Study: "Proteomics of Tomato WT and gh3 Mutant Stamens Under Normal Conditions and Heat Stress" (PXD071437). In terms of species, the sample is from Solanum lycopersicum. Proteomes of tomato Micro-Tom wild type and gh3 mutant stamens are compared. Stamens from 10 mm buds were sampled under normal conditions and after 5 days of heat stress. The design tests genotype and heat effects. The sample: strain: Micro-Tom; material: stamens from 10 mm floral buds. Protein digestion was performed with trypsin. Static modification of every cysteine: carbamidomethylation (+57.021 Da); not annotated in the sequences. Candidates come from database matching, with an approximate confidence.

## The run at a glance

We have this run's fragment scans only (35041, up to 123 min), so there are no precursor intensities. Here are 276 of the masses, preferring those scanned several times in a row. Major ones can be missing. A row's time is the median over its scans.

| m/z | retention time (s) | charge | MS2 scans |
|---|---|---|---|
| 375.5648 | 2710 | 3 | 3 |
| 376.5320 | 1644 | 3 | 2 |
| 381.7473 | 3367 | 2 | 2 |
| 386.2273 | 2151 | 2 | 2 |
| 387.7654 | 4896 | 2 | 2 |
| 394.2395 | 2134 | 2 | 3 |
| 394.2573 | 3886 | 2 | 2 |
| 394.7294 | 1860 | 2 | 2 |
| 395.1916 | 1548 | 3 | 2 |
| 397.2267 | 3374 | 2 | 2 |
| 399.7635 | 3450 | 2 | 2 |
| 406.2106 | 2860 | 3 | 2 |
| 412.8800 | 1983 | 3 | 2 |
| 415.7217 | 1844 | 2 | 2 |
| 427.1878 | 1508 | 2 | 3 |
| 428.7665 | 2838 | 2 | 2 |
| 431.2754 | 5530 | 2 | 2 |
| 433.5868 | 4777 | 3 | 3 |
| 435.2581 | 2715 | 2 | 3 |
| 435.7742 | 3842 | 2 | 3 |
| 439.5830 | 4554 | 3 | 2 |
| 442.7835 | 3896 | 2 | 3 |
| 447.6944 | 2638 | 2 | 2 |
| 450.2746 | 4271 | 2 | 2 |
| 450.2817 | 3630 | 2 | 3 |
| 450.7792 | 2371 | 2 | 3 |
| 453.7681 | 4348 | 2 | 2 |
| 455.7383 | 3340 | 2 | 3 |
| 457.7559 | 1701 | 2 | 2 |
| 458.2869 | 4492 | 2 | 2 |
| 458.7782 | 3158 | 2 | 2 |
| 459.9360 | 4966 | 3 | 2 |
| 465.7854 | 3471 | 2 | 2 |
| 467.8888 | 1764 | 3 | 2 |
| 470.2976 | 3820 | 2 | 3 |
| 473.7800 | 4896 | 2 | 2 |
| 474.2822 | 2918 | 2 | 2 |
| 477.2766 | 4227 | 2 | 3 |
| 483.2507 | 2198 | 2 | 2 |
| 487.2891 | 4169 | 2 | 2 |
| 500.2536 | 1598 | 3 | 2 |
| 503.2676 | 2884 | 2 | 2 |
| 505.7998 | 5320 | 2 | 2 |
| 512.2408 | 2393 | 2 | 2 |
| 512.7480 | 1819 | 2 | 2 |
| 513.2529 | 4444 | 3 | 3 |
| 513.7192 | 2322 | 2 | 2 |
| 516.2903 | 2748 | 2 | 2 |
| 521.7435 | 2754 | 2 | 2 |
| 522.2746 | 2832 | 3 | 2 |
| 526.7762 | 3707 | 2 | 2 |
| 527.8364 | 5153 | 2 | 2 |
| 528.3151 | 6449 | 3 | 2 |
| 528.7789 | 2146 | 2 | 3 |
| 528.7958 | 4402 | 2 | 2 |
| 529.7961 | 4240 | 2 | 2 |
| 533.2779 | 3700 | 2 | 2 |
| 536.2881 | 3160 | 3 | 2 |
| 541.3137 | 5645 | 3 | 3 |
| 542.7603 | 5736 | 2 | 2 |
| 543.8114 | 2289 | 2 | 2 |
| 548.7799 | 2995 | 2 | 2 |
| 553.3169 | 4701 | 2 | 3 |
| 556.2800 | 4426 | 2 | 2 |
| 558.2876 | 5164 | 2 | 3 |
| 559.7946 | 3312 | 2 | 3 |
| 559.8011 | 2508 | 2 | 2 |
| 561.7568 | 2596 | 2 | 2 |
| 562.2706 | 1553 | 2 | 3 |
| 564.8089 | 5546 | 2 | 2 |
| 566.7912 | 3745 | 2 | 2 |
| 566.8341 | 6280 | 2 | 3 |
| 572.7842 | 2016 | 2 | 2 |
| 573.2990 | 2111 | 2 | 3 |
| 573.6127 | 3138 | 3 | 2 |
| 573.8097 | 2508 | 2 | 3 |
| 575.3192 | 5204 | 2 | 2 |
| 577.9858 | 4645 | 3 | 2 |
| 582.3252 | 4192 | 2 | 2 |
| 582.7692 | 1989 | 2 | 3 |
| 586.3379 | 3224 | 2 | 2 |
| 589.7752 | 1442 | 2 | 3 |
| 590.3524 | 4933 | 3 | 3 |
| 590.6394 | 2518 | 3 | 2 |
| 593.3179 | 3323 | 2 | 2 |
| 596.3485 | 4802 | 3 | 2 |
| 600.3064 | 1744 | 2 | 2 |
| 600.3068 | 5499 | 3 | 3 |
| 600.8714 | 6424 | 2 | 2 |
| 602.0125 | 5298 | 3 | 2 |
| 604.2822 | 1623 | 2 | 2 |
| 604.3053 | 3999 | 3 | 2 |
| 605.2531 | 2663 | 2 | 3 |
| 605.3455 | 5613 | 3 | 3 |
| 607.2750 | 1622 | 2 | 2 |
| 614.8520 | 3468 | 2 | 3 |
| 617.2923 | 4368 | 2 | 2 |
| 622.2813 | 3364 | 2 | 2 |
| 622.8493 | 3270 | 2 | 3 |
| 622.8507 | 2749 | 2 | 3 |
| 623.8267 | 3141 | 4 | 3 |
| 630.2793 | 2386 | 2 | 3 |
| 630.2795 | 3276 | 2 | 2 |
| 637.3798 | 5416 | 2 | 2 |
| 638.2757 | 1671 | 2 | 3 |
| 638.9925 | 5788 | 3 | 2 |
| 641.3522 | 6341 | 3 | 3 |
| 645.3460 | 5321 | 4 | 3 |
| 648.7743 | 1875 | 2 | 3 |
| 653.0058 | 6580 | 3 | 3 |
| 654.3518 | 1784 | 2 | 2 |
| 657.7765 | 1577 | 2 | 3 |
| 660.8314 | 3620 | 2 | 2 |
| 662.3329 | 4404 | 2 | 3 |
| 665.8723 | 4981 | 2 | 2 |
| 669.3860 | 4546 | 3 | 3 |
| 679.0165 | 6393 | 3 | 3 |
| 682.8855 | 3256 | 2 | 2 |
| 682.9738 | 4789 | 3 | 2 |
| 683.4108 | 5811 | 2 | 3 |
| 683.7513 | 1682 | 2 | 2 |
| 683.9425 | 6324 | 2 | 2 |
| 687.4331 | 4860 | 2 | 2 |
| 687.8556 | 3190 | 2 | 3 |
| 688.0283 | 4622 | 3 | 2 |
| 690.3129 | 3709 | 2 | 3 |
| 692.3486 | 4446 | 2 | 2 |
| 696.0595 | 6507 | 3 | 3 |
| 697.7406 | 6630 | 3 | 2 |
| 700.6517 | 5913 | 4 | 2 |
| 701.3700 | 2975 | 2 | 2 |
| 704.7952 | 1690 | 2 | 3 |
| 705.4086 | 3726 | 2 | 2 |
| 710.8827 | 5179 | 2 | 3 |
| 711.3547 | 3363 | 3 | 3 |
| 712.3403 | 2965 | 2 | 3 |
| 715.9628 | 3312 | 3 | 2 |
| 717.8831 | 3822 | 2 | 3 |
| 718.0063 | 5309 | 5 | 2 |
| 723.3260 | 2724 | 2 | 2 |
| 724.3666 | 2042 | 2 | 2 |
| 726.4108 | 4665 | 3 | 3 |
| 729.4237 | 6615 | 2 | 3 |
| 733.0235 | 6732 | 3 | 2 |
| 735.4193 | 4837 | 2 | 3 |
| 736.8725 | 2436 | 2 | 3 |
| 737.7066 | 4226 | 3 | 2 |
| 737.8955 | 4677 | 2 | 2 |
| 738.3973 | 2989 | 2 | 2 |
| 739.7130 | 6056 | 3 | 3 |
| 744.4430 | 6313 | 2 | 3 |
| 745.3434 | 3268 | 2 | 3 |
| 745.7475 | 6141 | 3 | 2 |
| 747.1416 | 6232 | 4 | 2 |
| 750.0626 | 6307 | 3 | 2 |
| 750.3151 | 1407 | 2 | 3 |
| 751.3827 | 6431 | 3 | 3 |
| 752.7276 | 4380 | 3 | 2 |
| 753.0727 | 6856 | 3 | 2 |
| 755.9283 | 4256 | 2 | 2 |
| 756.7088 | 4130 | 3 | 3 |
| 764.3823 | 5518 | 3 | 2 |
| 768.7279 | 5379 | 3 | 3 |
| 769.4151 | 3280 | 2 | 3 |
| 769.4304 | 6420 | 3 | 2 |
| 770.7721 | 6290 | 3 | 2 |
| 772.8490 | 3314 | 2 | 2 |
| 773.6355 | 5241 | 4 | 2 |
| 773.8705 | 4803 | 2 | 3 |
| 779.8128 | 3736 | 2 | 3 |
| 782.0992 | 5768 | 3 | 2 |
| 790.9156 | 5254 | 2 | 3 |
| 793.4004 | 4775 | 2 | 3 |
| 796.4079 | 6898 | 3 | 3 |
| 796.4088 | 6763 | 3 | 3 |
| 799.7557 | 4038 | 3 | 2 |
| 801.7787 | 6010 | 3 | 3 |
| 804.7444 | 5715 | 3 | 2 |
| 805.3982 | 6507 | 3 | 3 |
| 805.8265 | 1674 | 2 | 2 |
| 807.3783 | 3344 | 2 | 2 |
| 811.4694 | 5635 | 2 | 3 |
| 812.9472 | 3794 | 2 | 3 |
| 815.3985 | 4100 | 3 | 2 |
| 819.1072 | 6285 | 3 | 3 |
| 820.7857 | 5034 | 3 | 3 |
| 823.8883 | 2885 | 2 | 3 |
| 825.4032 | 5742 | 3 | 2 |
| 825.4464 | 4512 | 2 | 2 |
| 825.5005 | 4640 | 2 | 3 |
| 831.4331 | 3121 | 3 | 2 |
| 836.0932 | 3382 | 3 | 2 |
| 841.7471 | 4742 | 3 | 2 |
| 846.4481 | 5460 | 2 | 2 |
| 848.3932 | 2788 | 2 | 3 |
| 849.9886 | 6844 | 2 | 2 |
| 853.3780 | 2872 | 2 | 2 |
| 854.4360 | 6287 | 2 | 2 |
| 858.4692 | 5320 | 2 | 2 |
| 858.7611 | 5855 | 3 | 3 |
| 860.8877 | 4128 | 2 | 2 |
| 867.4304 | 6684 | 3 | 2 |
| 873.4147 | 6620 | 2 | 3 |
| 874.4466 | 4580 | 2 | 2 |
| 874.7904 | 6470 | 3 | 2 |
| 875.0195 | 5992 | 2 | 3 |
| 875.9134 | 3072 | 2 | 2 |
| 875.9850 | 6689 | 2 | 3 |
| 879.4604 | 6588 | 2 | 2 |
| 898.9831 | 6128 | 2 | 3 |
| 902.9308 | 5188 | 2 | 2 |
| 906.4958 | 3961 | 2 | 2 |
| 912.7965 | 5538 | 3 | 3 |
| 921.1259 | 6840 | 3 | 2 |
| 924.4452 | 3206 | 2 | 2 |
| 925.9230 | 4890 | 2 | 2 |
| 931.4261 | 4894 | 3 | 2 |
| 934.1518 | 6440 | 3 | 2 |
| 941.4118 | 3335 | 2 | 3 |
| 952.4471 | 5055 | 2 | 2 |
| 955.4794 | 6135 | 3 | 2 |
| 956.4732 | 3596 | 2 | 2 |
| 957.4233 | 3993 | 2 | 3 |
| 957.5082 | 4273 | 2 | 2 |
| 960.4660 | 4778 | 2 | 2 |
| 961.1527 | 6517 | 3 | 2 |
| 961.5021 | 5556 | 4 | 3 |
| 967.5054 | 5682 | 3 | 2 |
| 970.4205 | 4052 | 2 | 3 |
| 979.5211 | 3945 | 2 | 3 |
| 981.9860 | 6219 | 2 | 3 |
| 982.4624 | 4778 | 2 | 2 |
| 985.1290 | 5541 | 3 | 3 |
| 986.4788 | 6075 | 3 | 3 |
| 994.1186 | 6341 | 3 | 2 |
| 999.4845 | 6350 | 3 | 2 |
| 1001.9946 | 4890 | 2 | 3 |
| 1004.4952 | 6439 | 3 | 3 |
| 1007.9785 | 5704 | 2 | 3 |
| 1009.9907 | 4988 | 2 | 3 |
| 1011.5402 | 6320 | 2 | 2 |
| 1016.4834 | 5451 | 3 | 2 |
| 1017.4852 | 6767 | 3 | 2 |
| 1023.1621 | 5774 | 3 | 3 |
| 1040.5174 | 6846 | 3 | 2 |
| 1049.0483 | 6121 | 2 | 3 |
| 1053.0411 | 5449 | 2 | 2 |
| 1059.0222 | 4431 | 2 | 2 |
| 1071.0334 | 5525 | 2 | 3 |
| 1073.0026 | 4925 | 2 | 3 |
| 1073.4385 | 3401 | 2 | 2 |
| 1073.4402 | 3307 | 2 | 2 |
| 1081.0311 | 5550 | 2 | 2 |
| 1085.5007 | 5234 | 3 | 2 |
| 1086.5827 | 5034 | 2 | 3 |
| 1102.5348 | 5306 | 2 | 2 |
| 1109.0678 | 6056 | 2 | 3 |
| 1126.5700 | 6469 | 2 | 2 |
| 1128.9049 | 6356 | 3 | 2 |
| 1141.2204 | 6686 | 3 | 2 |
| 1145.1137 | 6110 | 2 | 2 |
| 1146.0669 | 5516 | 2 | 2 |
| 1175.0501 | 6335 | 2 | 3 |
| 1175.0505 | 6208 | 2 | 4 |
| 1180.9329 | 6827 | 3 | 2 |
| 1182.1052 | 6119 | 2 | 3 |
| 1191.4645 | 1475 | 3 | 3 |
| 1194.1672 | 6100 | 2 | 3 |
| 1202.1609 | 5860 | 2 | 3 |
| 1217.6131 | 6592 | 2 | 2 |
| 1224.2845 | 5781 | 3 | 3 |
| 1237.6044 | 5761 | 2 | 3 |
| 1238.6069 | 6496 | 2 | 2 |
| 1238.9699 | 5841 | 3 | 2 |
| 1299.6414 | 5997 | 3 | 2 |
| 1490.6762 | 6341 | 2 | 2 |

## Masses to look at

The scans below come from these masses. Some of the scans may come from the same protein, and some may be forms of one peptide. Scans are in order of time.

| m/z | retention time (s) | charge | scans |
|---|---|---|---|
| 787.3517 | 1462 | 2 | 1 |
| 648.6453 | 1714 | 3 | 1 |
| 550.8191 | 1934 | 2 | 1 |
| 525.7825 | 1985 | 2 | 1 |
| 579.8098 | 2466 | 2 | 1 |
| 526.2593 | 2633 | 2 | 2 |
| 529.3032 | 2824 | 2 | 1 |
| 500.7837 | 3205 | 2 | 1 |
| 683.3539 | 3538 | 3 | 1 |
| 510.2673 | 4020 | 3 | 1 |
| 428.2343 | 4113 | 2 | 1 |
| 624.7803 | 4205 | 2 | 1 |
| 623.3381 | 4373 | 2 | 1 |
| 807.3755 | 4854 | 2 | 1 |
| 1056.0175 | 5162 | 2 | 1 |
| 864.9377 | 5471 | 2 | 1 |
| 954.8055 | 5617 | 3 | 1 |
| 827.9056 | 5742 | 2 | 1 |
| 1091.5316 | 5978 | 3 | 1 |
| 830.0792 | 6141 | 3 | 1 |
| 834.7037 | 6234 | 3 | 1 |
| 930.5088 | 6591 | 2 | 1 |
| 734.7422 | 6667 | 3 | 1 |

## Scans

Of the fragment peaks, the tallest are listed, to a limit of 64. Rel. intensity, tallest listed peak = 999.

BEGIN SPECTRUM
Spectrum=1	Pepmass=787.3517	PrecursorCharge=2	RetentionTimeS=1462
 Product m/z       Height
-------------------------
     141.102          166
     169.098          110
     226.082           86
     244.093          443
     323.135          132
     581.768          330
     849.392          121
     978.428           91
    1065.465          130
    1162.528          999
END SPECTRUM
Proposed sequence: ENPAPSESDTQAAEK
Reliability: fairly high
Other candidates: none
Source protein: asparagine--tRNA ligase (A0A3Q7IKX3)
Assigned peaks: 141.102: int. PA-CO, 169.098: int. PA, 226.082: b2-H2O, 244.093: b2, 323.135: b3-H2O, 581.768: y11++, 849.392: y8, 978.428: y9, 1065.465: y10, 1162.528: y11

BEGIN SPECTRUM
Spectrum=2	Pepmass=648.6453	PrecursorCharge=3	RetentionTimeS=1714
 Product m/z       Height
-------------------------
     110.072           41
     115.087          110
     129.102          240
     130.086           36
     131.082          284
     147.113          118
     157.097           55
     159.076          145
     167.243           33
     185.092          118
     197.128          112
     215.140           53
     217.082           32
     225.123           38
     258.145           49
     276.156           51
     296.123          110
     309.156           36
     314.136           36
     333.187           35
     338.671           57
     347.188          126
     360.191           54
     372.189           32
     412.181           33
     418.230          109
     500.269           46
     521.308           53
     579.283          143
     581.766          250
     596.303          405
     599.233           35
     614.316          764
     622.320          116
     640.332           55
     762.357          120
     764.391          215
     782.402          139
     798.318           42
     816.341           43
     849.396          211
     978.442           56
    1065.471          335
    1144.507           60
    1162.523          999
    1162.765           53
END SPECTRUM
Compared with scan 1, the neutral mass is about 370.23 Da heavier. Recurring here: scan 1's y8, y9, y10, y11 and y11++. Moved by the same mass: scan 1's b2 to 614.316 (b5 here).
Proposed sequence: ELKENPAPSESDTQAAEK
Reliability: high
Other candidates: none
Source protein: asparagine--tRNA ligase (A0A3Q7IKX3)
Assigned peaks: 129.102: y1-H2O, 130.086: y1-NH3, 147.113: y1, 157.097: int. PS-CO, 185.092: int. PS, 215.140: a2, 217.082: int. SE, 225.123: b2-H2O, 258.145: y2-H2O, 276.156: y2, 296.123: int. PSE-H2O, 314.136: int. PSE, 347.188: y3, 372.189: int. KEN, 412.181: int. ENPA, 418.230: y4, 500.269: b4, 581.766: y11++, 596.303: b5-H2O, 614.316: b5, 762.357: y7, 764.391: b7-H2O, 782.402: b7, 849.396: y8, 978.442: y9, 1065.471: y10, 1144.507: y11-H2O, 1162.523: y11

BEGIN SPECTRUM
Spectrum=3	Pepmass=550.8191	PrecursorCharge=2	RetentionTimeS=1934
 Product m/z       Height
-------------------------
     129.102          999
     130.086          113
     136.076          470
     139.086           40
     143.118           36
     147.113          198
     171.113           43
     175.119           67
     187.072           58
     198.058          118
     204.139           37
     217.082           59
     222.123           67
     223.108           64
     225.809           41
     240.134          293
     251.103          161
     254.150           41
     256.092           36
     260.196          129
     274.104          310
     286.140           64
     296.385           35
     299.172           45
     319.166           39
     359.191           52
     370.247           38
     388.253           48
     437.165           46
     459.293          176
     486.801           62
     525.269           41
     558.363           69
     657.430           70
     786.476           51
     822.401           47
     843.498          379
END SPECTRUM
Proposed sequence: EKGEVVAQLK
Reliability: high
Other candidates: none
Source protein: asparagine--tRNA ligase (A0A3Q7IKX3)
Assigned peaks: 129.102: y1-H2O, 130.086: y1-NH3, 147.113: y1, 240.134: b2-H2O, 260.196: y2, 286.140: int. GEV, 299.172: int. VAQ, 370.247: y3-H2O, 388.253: y3, 459.293: y4, 525.269: b5-H2O, 558.363: y5, 657.430: y6, 786.476: y7, 843.498: y8

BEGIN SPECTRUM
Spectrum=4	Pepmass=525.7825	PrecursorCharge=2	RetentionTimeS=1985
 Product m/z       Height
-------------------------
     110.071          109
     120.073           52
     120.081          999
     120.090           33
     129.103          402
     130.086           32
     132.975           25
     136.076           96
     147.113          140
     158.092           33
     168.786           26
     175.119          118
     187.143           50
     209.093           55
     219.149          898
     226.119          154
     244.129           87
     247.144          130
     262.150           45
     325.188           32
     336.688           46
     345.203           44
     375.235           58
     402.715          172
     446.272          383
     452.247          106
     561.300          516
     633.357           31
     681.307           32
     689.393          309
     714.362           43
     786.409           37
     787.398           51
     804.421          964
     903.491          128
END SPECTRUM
Proposed sequence: FVDKDALSR
Reliability: high
Other candidates: none
Source protein: asparagine--tRNA ligase (A0A3Q7IKX3)
Assigned peaks: 120.081: imm F, 158.092: y1-NH3, 175.119: y1, 219.149: a2, 244.129: int. DK, 247.144: b2, 262.150: y2, 336.688: y6-NH3++, 345.203: y6++, 375.235: y3, 402.715: y7++, 446.272: y4, 452.247: y8++, 561.300: y5, 689.393: y6, 786.409: y7-H2O, 787.398: y7-NH3, 804.421: y7, 903.491: y8

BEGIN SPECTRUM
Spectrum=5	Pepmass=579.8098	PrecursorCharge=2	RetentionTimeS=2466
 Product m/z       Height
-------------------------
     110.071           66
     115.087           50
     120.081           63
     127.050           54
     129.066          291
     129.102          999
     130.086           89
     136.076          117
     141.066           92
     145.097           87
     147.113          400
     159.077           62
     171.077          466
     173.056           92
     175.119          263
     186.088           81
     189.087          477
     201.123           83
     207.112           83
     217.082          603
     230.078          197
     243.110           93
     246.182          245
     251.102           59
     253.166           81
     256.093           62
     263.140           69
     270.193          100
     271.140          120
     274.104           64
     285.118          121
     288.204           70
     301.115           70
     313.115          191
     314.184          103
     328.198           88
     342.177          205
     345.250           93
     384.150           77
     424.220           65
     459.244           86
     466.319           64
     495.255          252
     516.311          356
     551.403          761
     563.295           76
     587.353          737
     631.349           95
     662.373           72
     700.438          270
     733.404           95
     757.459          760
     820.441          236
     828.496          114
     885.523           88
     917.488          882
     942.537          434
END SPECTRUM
Proposed sequence: TDGGAGLAGNVVK
Reliability: high
Other candidates: none
Source protein: asparagine--tRNA ligase (A0A3Q7IKX3)
Assigned peaks: 129.066: int. GA, 129.102: y1-H2O, 130.086: y1-NH3, 147.113: y1, 173.056: int. DG, 186.088: int. GGA, 189.087: a2, 217.082: b2, 230.078: int. DGG, 243.110: int. AGN, 246.182: y2, 256.093: b3-H2O, 271.140: int. GNV, 274.104: b3, 301.115: int. DGGA, 313.115: b4-H2O, 342.177: int. AGNV, 345.250: y3, 384.150: b5-H2O, 516.311: y5, 587.353: y6, 700.438: y7, 757.459: y8, 828.496: y9, 885.523: y10, 942.537: y11

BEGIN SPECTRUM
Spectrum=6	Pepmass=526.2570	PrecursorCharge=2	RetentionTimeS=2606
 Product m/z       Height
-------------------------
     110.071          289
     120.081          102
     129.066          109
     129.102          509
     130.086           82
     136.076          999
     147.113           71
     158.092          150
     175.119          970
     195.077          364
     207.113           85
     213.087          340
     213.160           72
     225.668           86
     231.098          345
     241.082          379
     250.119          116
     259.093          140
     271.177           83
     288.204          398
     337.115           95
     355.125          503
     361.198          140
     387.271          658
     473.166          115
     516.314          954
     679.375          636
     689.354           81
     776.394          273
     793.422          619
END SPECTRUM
Proposed sequence: EENYEVLR
Reliability: high
Other candidates: none
Source protein: asparagine--tRNA ligase (A0A3Q7IKX3)
Assigned peaks: 136.076: imm Y, 158.092: y1-NH3, 175.119: y1, 213.160: int. VL, 231.098: a2, 241.082: b2-H2O, 259.093: b2, 271.177: y2-NH3, 288.204: y2, 355.125: b3-H2O, 387.271: y3, 516.314: y4, 679.375: y5, 776.394: y6-NH3, 793.422: y6

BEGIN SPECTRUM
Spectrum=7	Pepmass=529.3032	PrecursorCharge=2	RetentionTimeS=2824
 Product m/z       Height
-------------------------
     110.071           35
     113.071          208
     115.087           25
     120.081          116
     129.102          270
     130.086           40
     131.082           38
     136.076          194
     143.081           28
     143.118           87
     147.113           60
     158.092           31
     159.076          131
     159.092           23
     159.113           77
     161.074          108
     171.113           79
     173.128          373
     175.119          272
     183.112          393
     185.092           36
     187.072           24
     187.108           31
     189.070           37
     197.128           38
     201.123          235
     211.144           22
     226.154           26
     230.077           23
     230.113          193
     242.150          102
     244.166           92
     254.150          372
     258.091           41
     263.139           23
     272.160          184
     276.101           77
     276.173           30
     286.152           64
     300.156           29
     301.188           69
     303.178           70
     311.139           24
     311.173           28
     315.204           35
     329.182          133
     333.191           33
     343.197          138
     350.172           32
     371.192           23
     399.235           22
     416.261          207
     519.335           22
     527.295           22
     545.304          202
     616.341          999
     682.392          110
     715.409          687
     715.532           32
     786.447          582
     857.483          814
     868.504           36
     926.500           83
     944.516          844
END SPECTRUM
Proposed sequence: ISAAVAELQR
Reliability: high
Other candidates: none
Source protein: asparagine--tRNA ligase (A0A3Q7IKX3)
Assigned peaks: 115.087: int. AA-CO, 131.082: int. SA-CO, 143.081: int. AA, 143.118: int. AV-CO, 158.092: y1-NH3, 159.076: int. SA, 171.113: int. AV, 173.128: a2, 175.119: y1, 183.112: b2-H2O, 201.123: b2, 230.113: int. SAA, 242.150: int. LQ, 244.166: a3, 254.150: b3-H2O, 272.160: b3, 286.152: y2-NH3, 300.156: int. VAE, 303.178: y2, 315.204: a4, 329.182: int. SAAV, 343.197: b4, 371.192: int. ELQ, 399.235: y3-NH3, 416.261: y3, 527.295: y4-H2O, 545.304: y4, 616.341: y5, 715.409: y6, 786.447: y7, 857.483: y8, 926.500: y9-H2O, 944.516: y9

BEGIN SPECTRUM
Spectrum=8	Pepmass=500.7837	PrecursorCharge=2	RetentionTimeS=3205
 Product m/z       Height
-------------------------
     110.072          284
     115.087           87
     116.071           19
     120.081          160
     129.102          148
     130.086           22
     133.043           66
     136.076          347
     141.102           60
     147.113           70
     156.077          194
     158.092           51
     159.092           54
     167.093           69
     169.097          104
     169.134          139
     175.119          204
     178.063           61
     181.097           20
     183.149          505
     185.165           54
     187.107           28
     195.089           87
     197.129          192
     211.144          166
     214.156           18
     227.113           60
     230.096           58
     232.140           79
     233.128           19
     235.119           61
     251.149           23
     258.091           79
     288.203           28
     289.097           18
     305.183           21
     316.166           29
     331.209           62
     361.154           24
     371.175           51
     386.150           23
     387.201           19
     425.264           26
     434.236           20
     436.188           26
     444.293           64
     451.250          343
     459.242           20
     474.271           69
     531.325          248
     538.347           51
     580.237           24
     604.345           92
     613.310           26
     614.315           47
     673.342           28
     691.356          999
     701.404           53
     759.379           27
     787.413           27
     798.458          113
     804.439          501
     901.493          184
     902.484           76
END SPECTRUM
Proposed sequence: VPICSIVGR
Reliability: high
Other candidates: none
Source protein: asparagine--tRNA ligase (A0A3Q7IKX3)
Assigned peaks: 133.043: imm C(cam), 158.092: y1-NH3, 169.134: a2, 175.119: y1, 183.149: int. PI-CO, 197.129: b2, 211.144: int. PI, 232.140: y2, 331.209: y3, 361.154: int. ICS, 371.175: int. PIC, 444.293: y4, 451.250: y8++, 531.325: y5, 673.342: y6-H2O, 691.356: y6, 787.413: y7-NH3, 804.439: y7, 901.493: y8

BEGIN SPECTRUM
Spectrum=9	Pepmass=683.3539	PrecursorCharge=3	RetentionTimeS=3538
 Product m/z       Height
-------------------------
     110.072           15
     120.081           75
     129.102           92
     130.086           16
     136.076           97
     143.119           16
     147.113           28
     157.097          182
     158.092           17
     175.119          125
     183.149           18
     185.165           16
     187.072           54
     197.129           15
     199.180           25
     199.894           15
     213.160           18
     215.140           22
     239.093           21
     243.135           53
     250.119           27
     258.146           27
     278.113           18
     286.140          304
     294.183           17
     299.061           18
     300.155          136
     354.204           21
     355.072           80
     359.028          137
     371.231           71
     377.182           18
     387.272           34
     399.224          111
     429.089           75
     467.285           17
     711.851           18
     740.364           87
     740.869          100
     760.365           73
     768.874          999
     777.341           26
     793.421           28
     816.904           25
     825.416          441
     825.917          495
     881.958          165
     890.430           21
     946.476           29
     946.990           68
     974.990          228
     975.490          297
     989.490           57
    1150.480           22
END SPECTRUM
Compared with scan 6, the neutral mass is about 996.54 Da heavier. The peaks in common include scan 6's y1, y3 and y6.
Proposed sequence: VGELIGGSQREENYEVLR
Reliability: high
Other candidates: none
Source protein: asparagine--tRNA ligase (A0A3Q7IKX3)
Assigned peaks: 129.102: a2, 136.076: imm Y, 157.097: b2, 158.092: y1-NH3, 175.119: y1, 185.165: int. VL-CO, 187.072: int. GE, 213.160: int. VL, 215.140: int. EL-CO, 243.135: int. EL, 250.119: int. NY-CO, 258.146: a3, 278.113: int. NY, 286.140: b3, 300.155: int. GEL, 371.231: a4, 387.272: y3, 399.224: b4, 711.851: y11++, 740.364: y12++, 740.869: y12++ M+1, 760.365: y13-NH3++, 768.874: y13++, 793.421: y6, 816.904: y14-NH3++, 825.416: y14++, 825.917: y14++ M+1, 881.958: y15++, 946.476: y16++, 974.990: y17++, 975.490: y17++ M+1

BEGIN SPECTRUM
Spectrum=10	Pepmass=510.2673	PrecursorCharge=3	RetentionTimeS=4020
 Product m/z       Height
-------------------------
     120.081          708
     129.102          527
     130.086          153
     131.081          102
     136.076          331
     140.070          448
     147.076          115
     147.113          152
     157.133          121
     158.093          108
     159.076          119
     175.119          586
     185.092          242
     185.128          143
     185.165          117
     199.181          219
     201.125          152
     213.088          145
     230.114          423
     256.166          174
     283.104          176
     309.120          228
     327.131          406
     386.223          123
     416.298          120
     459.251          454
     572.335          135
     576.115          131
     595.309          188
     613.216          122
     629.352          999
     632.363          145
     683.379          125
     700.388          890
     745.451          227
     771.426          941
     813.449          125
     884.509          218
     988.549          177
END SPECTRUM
Proposed sequence: ETNASAALAAGIFHR
Reliability: high
Other candidates: none
Source protein: Imidazole glycerol phosphate synthase hisHF (LOC101268295, A0A3Q7IC89)
Assigned peaks: 120.081: imm F, 131.081: int. AS-CO, 157.133: int. AL-CO, 158.093: y1-NH3, 159.076: int. AS, 175.119: y1, 185.128: int. AL, 213.088: b2-H2O, 230.114: int. ASA, 256.166: int. AAL, 327.131: b3-H2O, 459.251: y3, 572.335: y4, 629.352: y5, 700.388: y6, 771.426: y7, 884.509: y8

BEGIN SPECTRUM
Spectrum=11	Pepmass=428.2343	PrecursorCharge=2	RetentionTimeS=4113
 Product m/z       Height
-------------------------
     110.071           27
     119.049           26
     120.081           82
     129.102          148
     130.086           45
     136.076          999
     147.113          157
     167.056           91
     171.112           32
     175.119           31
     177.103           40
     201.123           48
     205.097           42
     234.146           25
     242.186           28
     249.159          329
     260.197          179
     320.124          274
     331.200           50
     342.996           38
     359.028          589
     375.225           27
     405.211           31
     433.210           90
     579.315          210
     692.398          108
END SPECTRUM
Proposed sequence: YLGFDIK
Reliability: high
Other candidates: none
Source protein: Imidazole glycerol phosphate synthase hisHF (LOC101268295, A0A3Q7IC89)
Assigned peaks: 120.081: imm F, 129.102: y1-H2O, 130.086: y1-NH3, 136.076: imm Y, 147.113: y1, 171.112: int. LG, 177.103: int. GF-CO, 205.097: int. GF, 242.186: y2-H2O, 249.159: a2, 260.197: y2, 320.124: int. GFD, 375.225: y3, 433.210: int. LGFD, 579.315: y5, 692.398: y6

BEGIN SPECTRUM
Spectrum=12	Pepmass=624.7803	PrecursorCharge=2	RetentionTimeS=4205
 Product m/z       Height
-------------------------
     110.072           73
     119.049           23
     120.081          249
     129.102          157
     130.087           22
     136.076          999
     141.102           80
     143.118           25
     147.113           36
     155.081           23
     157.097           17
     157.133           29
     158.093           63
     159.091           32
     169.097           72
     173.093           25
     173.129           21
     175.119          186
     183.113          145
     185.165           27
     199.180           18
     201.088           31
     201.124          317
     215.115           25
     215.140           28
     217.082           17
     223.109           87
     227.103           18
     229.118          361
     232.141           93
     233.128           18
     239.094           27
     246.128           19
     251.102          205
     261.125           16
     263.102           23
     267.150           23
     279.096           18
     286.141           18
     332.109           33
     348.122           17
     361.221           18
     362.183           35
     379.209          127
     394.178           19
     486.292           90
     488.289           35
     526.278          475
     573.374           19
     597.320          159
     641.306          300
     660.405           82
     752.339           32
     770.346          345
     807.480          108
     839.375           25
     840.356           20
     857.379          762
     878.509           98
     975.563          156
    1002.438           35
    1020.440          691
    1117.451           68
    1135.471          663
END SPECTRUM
Proposed sequence: IDYSEDFFGR
Reliability: high
Other candidates: none
Source protein: asparagine--tRNA ligase (A0A3Q7IKX3)
Assigned peaks: 120.081: imm F, 136.076: imm Y, 158.093: y1-NH3, 175.119: y1, 201.124: a2, 215.115: y2-NH3, 217.082: int. SE, 223.109: int. YS-CO, 229.118: b2, 232.141: y2, 251.102: int. YS, 263.102: int. DF, 279.096: int. DY, 332.109: int. SED, 362.183: y3-NH3, 379.209: y3, 526.278: y4, 641.306: y5, 752.339: y6-H2O, 770.346: y6, 839.375: y7-H2O, 840.356: y7-NH3, 857.379: y7, 1002.438: y8-H2O, 1020.440: y8, 1117.451: y9-H2O, 1135.471: y9
Probably mixed in: SGEPAFSVLVSR (2+), giving 361.221: y3, 573.374: y5, 660.405: y6, 878.509: y8, 975.563: y9

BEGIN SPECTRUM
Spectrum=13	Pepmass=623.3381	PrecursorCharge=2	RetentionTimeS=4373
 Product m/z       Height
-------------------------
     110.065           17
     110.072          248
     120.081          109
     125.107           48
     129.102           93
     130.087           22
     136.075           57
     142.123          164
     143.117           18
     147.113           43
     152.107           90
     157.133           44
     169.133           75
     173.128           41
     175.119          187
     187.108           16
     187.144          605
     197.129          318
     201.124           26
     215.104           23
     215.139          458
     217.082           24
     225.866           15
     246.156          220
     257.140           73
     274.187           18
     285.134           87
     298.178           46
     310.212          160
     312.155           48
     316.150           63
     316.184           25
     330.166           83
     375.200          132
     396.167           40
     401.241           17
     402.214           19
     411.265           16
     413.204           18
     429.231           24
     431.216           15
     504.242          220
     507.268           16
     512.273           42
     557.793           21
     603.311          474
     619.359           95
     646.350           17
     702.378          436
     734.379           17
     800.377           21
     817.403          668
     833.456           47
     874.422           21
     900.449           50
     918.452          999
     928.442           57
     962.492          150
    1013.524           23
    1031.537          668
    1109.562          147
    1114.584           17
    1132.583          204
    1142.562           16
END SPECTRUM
Proposed sequence: LTLTDVVEEAR
Reliability: high
Other candidates: none
Source protein: asparagine--tRNA ligase (A0A3Q7IKX3)
Assigned peaks: 175.119: y1, 187.108: int. DV-CO, 187.144: a2, 197.129: b2-H2O, 215.104: int. DV, 215.139: b2, 217.082: int. TD, 246.156: y2, 298.178: int. TLT-H2O, 310.212: b3-H2O, 312.155: int. LTD-H2O, 316.150: int. TDV, 316.184: int. TLT, 330.166: int. LTD, 375.200: y3, 411.265: b4-H2O, 431.216: int. TLTD, 504.242: y4, 507.268: y9-H2O++, 557.793: y10-H2O++, 603.311: y5, 702.378: y6, 800.377: y7-NH3, 817.403: y7, 900.449: y8-H2O, 918.452: y8, 1013.524: y9-H2O, 1031.537: y9, 1114.584: y10-H2O, 1132.583: y10
Probably mixed in: HFEVDLSPFR (2+), giving 285.134: b2, 619.359: y5, 734.379: y6, 833.456: y7, 962.492: y8, 1109.562: y9

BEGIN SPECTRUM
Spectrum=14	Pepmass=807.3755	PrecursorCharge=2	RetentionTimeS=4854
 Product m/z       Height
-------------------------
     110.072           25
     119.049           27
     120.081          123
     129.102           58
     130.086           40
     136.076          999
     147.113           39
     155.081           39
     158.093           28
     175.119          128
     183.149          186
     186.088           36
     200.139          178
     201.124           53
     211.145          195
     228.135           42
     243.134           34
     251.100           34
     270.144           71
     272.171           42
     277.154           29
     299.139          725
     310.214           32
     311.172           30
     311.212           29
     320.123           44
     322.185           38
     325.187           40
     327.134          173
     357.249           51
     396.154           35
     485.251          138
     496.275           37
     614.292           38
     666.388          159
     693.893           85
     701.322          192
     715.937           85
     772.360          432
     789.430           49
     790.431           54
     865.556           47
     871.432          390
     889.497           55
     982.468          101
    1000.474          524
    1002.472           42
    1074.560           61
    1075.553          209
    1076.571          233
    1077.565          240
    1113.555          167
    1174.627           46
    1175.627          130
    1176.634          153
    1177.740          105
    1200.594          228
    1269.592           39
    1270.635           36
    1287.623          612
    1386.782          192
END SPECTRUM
Proposed sequence: YYSSLEVASEYFR
Reliability: high
Other candidates: none
Source protein: Imidazole glycerol phosphate synthase hisHF (LOC101268295, A0A3Q7IC89)
Assigned peaks: 120.081: imm F, 136.076: imm Y, 158.093: y1-NH3, 175.119: y1, 201.124: int. SL, 243.134: int. LE, 299.139: a2, 322.185: y2, 327.134: b2, 396.154: b3-H2O, 485.251: y3, 614.292: b5, 701.322: y5, 772.360: y6, 871.432: y7, 982.468: b9-H2O, 1000.474: b9, 1113.555: y9, 1200.594: y10, 1269.592: y11-H2O, 1287.623: y11

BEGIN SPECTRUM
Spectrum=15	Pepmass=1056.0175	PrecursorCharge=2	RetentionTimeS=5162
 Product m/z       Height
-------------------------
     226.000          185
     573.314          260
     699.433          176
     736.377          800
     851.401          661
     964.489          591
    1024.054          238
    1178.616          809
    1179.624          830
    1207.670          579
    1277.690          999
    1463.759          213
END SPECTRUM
Proposed sequence: SATSADDSVVTLLDYGAGNVR
Reliability: fairly high
Other candidates: none
Source protein: Imidazole glycerol phosphate synthase hisHF (LOC101268295, A0A3Q7IC89)
Assigned peaks: 573.314: y6, 736.377: y7, 851.401: y8, 964.489: y9, 1178.616: y11, 1179.624: y11 M+1, 1277.690: y12

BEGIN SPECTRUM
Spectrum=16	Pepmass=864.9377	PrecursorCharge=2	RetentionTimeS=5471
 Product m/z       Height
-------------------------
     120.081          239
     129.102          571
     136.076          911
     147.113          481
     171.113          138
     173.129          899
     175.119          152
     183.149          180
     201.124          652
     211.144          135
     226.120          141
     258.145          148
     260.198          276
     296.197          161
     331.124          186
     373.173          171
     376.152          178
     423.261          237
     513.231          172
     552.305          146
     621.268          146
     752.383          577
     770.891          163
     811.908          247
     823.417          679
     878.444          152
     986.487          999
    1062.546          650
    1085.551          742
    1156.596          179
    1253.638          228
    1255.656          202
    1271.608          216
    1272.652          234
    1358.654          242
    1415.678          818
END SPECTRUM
Proposed sequence: ISIGSDAVYAAEEYLK
Reliability: high
Other candidates: none
Source protein: Imidazole glycerol phosphate synthase hisHF (LOC101268295, A0A3Q7IC89)
Assigned peaks: 129.102: y1-H2O, 136.076: imm Y, 147.113: y1, 171.113: int. IG, 173.129: a2, 201.124: b2, 258.145: int. SIG, 260.198: y2, 296.197: b3-H2O, 331.124: int. GSDA, 373.173: int. IGSD, 423.261: y3, 552.305: y4, 752.383: y6, 823.417: y7, 986.487: y8, 1085.551: y9, 1156.596: y10, 1271.608: y11, 1358.654: y12, 1415.678: y13

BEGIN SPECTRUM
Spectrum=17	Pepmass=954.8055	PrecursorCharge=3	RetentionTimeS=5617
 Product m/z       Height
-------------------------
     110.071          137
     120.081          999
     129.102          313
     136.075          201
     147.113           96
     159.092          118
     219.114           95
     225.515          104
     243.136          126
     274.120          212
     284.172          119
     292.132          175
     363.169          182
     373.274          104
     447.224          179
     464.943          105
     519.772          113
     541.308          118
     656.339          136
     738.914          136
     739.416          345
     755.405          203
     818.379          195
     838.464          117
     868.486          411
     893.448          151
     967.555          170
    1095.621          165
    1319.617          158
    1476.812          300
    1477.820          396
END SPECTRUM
Proposed sequence: GSFAFLEVNDGSCPGNLQVIVDASVHK at M+2
Reliability: fairly high
Other candidates: none
Source protein: asparagine--tRNA ligase (A0A3Q7IKX3)
Assigned peaks: 110.071: imm H, 120.081: imm F, 129.102: y1-H2O, 147.113: y1, 219.114: int. FA, 243.136: int. LE, 274.120: b3-H2O, 284.172: y2, 292.132: b3, 363.169: b4, 541.308: y5, 656.339: y6, 738.914: y14++, 739.416: y14++ M+1, 755.405: y7, 868.486: y8, 967.555: y9, 1095.621: y10, 1476.812: y14, 1477.820: y14 M+1

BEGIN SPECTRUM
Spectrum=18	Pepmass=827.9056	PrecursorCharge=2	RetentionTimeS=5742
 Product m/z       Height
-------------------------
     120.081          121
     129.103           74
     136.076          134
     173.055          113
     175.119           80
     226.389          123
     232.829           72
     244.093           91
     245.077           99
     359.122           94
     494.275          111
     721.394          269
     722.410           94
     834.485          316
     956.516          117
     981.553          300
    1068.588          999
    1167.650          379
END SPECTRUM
Proposed sequence: DGADEVSFLNITAFR
Reliability: high
Other candidates: none
Source protein: Imidazole glycerol phosphate synthase hisHF (LOC101268295, A0A3Q7IC89)
Assigned peaks: 120.081: imm F, 173.055: b2, 175.119: y1, 244.093: b3, 245.077: int. DE, 359.122: b4, 494.275: y4, 721.394: y6, 834.485: y7, 981.553: y8, 1068.588: y9, 1167.650: y10

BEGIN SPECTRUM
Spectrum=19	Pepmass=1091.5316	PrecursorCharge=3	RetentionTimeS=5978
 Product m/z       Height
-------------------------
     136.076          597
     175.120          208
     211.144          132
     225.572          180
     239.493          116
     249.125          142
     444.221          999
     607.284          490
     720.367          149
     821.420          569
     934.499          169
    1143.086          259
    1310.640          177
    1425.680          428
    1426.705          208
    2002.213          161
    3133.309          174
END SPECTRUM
Proposed sequence: FTYPGIDGHPPPGSTPLIDDFNLTLYPGDR
Reliability: fairly high
Other candidates: none
Source protein: ABC transporter domain-containing protein (ABCI2, A0A3Q7ENV7)
Assigned peaks: 136.076: imm Y, 175.120: y1, 211.144: int. PL, 249.125: b2, 444.221: y4, 607.284: y5, 720.367: y6, 821.420: y7, 934.499: y8, 1143.086: y21++, 1310.640: y11, 1425.680: y12

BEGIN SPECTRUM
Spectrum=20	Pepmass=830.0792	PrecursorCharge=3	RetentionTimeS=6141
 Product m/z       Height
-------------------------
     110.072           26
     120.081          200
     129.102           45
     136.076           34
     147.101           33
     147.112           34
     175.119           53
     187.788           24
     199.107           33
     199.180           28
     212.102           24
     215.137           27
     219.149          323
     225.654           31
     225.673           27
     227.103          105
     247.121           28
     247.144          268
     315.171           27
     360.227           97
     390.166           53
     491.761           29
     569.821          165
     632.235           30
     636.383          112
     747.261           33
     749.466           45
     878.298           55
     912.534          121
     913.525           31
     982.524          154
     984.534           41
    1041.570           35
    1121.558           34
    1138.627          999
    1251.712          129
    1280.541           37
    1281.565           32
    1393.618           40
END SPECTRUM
Proposed sequence: VFDVMPVRDSSSWNTLLSGYSK
Reliability: low
Other candidates: RVFIMDNCDELIPEYLSFVK - very low
Another sequence also explains some of the peaks.
Source protein: DYW domain-containing protein (A0A3Q7G5C7), if the peptide is right
Assigned peaks, assuming the first: 120.081: imm F, 129.102: y1-H2O, 136.076: imm Y, 147.112: y1, 199.107: y3++, 219.149: a2, 247.144: b2, 491.761: y9++, 982.524: y9, 1121.558: y20++

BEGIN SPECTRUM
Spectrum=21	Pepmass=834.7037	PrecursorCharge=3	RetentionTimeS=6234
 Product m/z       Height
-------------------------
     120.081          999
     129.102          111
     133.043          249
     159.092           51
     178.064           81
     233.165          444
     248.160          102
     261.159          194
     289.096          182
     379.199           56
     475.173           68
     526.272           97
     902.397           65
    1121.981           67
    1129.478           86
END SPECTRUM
Proposed sequence: FLCQWLLDHCLDDMEFMTK
Reliability: fairly high
Other candidates: none
Source protein: asparagine--tRNA ligase (A0A3Q7IKX3)
Assigned peaks: 120.081: imm F, 129.102: y1-H2O, 133.043: imm C(cam), 159.092: imm W, 233.165: a2, 248.160: y2, 261.159: b2, 289.096: int. CQ, 379.199: y3, 475.173: int. CQW, 526.272: y4, 1129.478: y9

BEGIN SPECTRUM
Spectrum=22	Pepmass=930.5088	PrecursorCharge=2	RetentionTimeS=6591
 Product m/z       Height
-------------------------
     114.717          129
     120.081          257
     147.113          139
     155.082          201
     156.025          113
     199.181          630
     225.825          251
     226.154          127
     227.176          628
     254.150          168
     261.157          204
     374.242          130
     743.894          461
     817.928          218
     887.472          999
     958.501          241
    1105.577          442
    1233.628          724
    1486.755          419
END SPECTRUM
Proposed sequence: LIFPGVGAFAPAMDVLNK
Reliability: high
Other candidates: none
Source protein: Imidazole glycerol phosphate synthase hisHF (LOC101268295, A0A3Q7IC89)
Assigned peaks: 120.081: imm F, 147.113: y1, 155.082: int. PG, 199.181: a2, 227.176: b2, 254.150: int. PGV, 261.157: y2, 374.242: b3, 743.894: y15++, 887.472: y8, 958.501: y9, 1105.577: y10, 1233.628: y12, 1486.755: b15

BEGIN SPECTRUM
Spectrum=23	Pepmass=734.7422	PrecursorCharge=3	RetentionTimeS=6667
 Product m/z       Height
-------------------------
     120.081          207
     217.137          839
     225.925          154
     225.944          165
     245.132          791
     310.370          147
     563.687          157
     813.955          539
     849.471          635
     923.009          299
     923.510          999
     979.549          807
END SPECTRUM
Proposed sequence: MILFATGIENIRDVIPFPR
Reliability: low
Other candidates: none
Source protein: asparagine--tRNA ligase (A0A3Q7IKX3), if the peptide is right
Assigned peaks: 120.081: imm F, 217.137: a2, 245.132: b2, 813.955: y14++, 849.471: y15++, 923.009: y16++, 979.549: y17++

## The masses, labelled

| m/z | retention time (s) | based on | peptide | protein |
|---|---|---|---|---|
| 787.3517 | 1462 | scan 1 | ENPAPSESDTQAAEK | asparagine--tRNA ligase (A0A3Q7IKX3) |
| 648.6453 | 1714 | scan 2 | ELKENPAPSESDTQAAEK | asparagine--tRNA ligase (A0A3Q7IKX3) |
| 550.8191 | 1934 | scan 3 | EKGEVVAQLK | asparagine--tRNA ligase (A0A3Q7IKX3) |
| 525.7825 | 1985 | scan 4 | FVDKDALSR | asparagine--tRNA ligase (A0A3Q7IKX3) |
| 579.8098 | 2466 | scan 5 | TDGGAGLAGNVVK | asparagine--tRNA ligase (A0A3Q7IKX3) |
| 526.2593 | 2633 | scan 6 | EENYEVLR | asparagine--tRNA ligase (A0A3Q7IKX3) |
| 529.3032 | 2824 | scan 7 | ISAAVAELQR | asparagine--tRNA ligase (A0A3Q7IKX3) |
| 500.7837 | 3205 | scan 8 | VPICSIVGR | asparagine--tRNA ligase (A0A3Q7IKX3) |
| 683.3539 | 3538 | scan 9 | VGELIGGSQREENYEVLR | asparagine--tRNA ligase (A0A3Q7IKX3) |
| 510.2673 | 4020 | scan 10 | ETNASAALAAGIFHR | Imidazole glycerol phosphate synthase hisHF (A0A3Q7IC89) |
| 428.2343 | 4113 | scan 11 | YLGFDIK | Imidazole glycerol phosphate synthase hisHF (A0A3Q7IC89) |
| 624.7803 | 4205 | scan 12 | IDYSEDFFGR | asparagine--tRNA ligase (A0A3Q7IKX3) |
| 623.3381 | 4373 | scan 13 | LTLTDVVEEAR | asparagine--tRNA ligase (A0A3Q7IKX3) |
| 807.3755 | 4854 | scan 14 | YYSSLEVASEYFR | Imidazole glycerol phosphate synthase hisHF (A0A3Q7IC89) |
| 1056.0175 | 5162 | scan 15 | SATSADDSVVTLLDYGAGNVR | Imidazole glycerol phosphate synthase hisHF (A0A3Q7IC89) |
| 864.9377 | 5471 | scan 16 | ISIGSDAVYAAEEYLK | Imidazole glycerol phosphate synthase hisHF (A0A3Q7IC89) |
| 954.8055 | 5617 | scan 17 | GSFAFLEVNDGSCPGNLQVIVDASVHK at M+2 | asparagine--tRNA ligase (A0A3Q7IKX3) |
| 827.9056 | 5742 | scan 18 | DGADEVSFLNITAFR | Imidazole glycerol phosphate synthase hisHF (A0A3Q7IC89) |
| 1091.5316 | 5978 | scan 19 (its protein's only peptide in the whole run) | FTYPGIDGHPPPGSTPLIDDFNLTLYPGDR | ABCI2 (rests on one peptide) |
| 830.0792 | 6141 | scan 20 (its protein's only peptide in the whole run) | VFDVMPVRDSSSWNTLLSGYSK (only a guess) | DYW domain-containing protein (A0A3Q7G5C7), if the peptide is right (rests on one peptide) |
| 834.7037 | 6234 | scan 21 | FLCQWLLDHCLDDMEFMTK | asparagine--tRNA ligase (A0A3Q7IKX3) |
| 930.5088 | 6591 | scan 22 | LIFPGVGAFAPAMDVLNK | Imidazole glycerol phosphate synthase hisHF (A0A3Q7IC89) |
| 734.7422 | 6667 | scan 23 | MILFATGIENIRDVIPFPR (uncertain) | asparagine--tRNA ligase (A0A3Q7IKX3), if the peptide is right |

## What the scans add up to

- Scans 1, 2, 3, 4, 5, 6, 7, 8, 9, 12, 13, 17 and 21: 13 peptides of asparagine--tRNA ligase (A0A3Q7IKX3). These scans cover residues 453-463, 468-489, 503-529, 658-675, 679-688, 708-717, 748-757, 825-852 and 942-959 of its 1021 residues. Scan 23 may belong here too.
- Scans 10, 11, 14, 15, 16, 18 and 22: 7 peptides of Imidazole glycerol phosphate synthase hisHF (LOC101268295, A0A3Q7IC89). These scans cover residues 51-71, 79-85, 99-116, 329-343, 383-395, 401-416 and 553-567 of its 588 residues.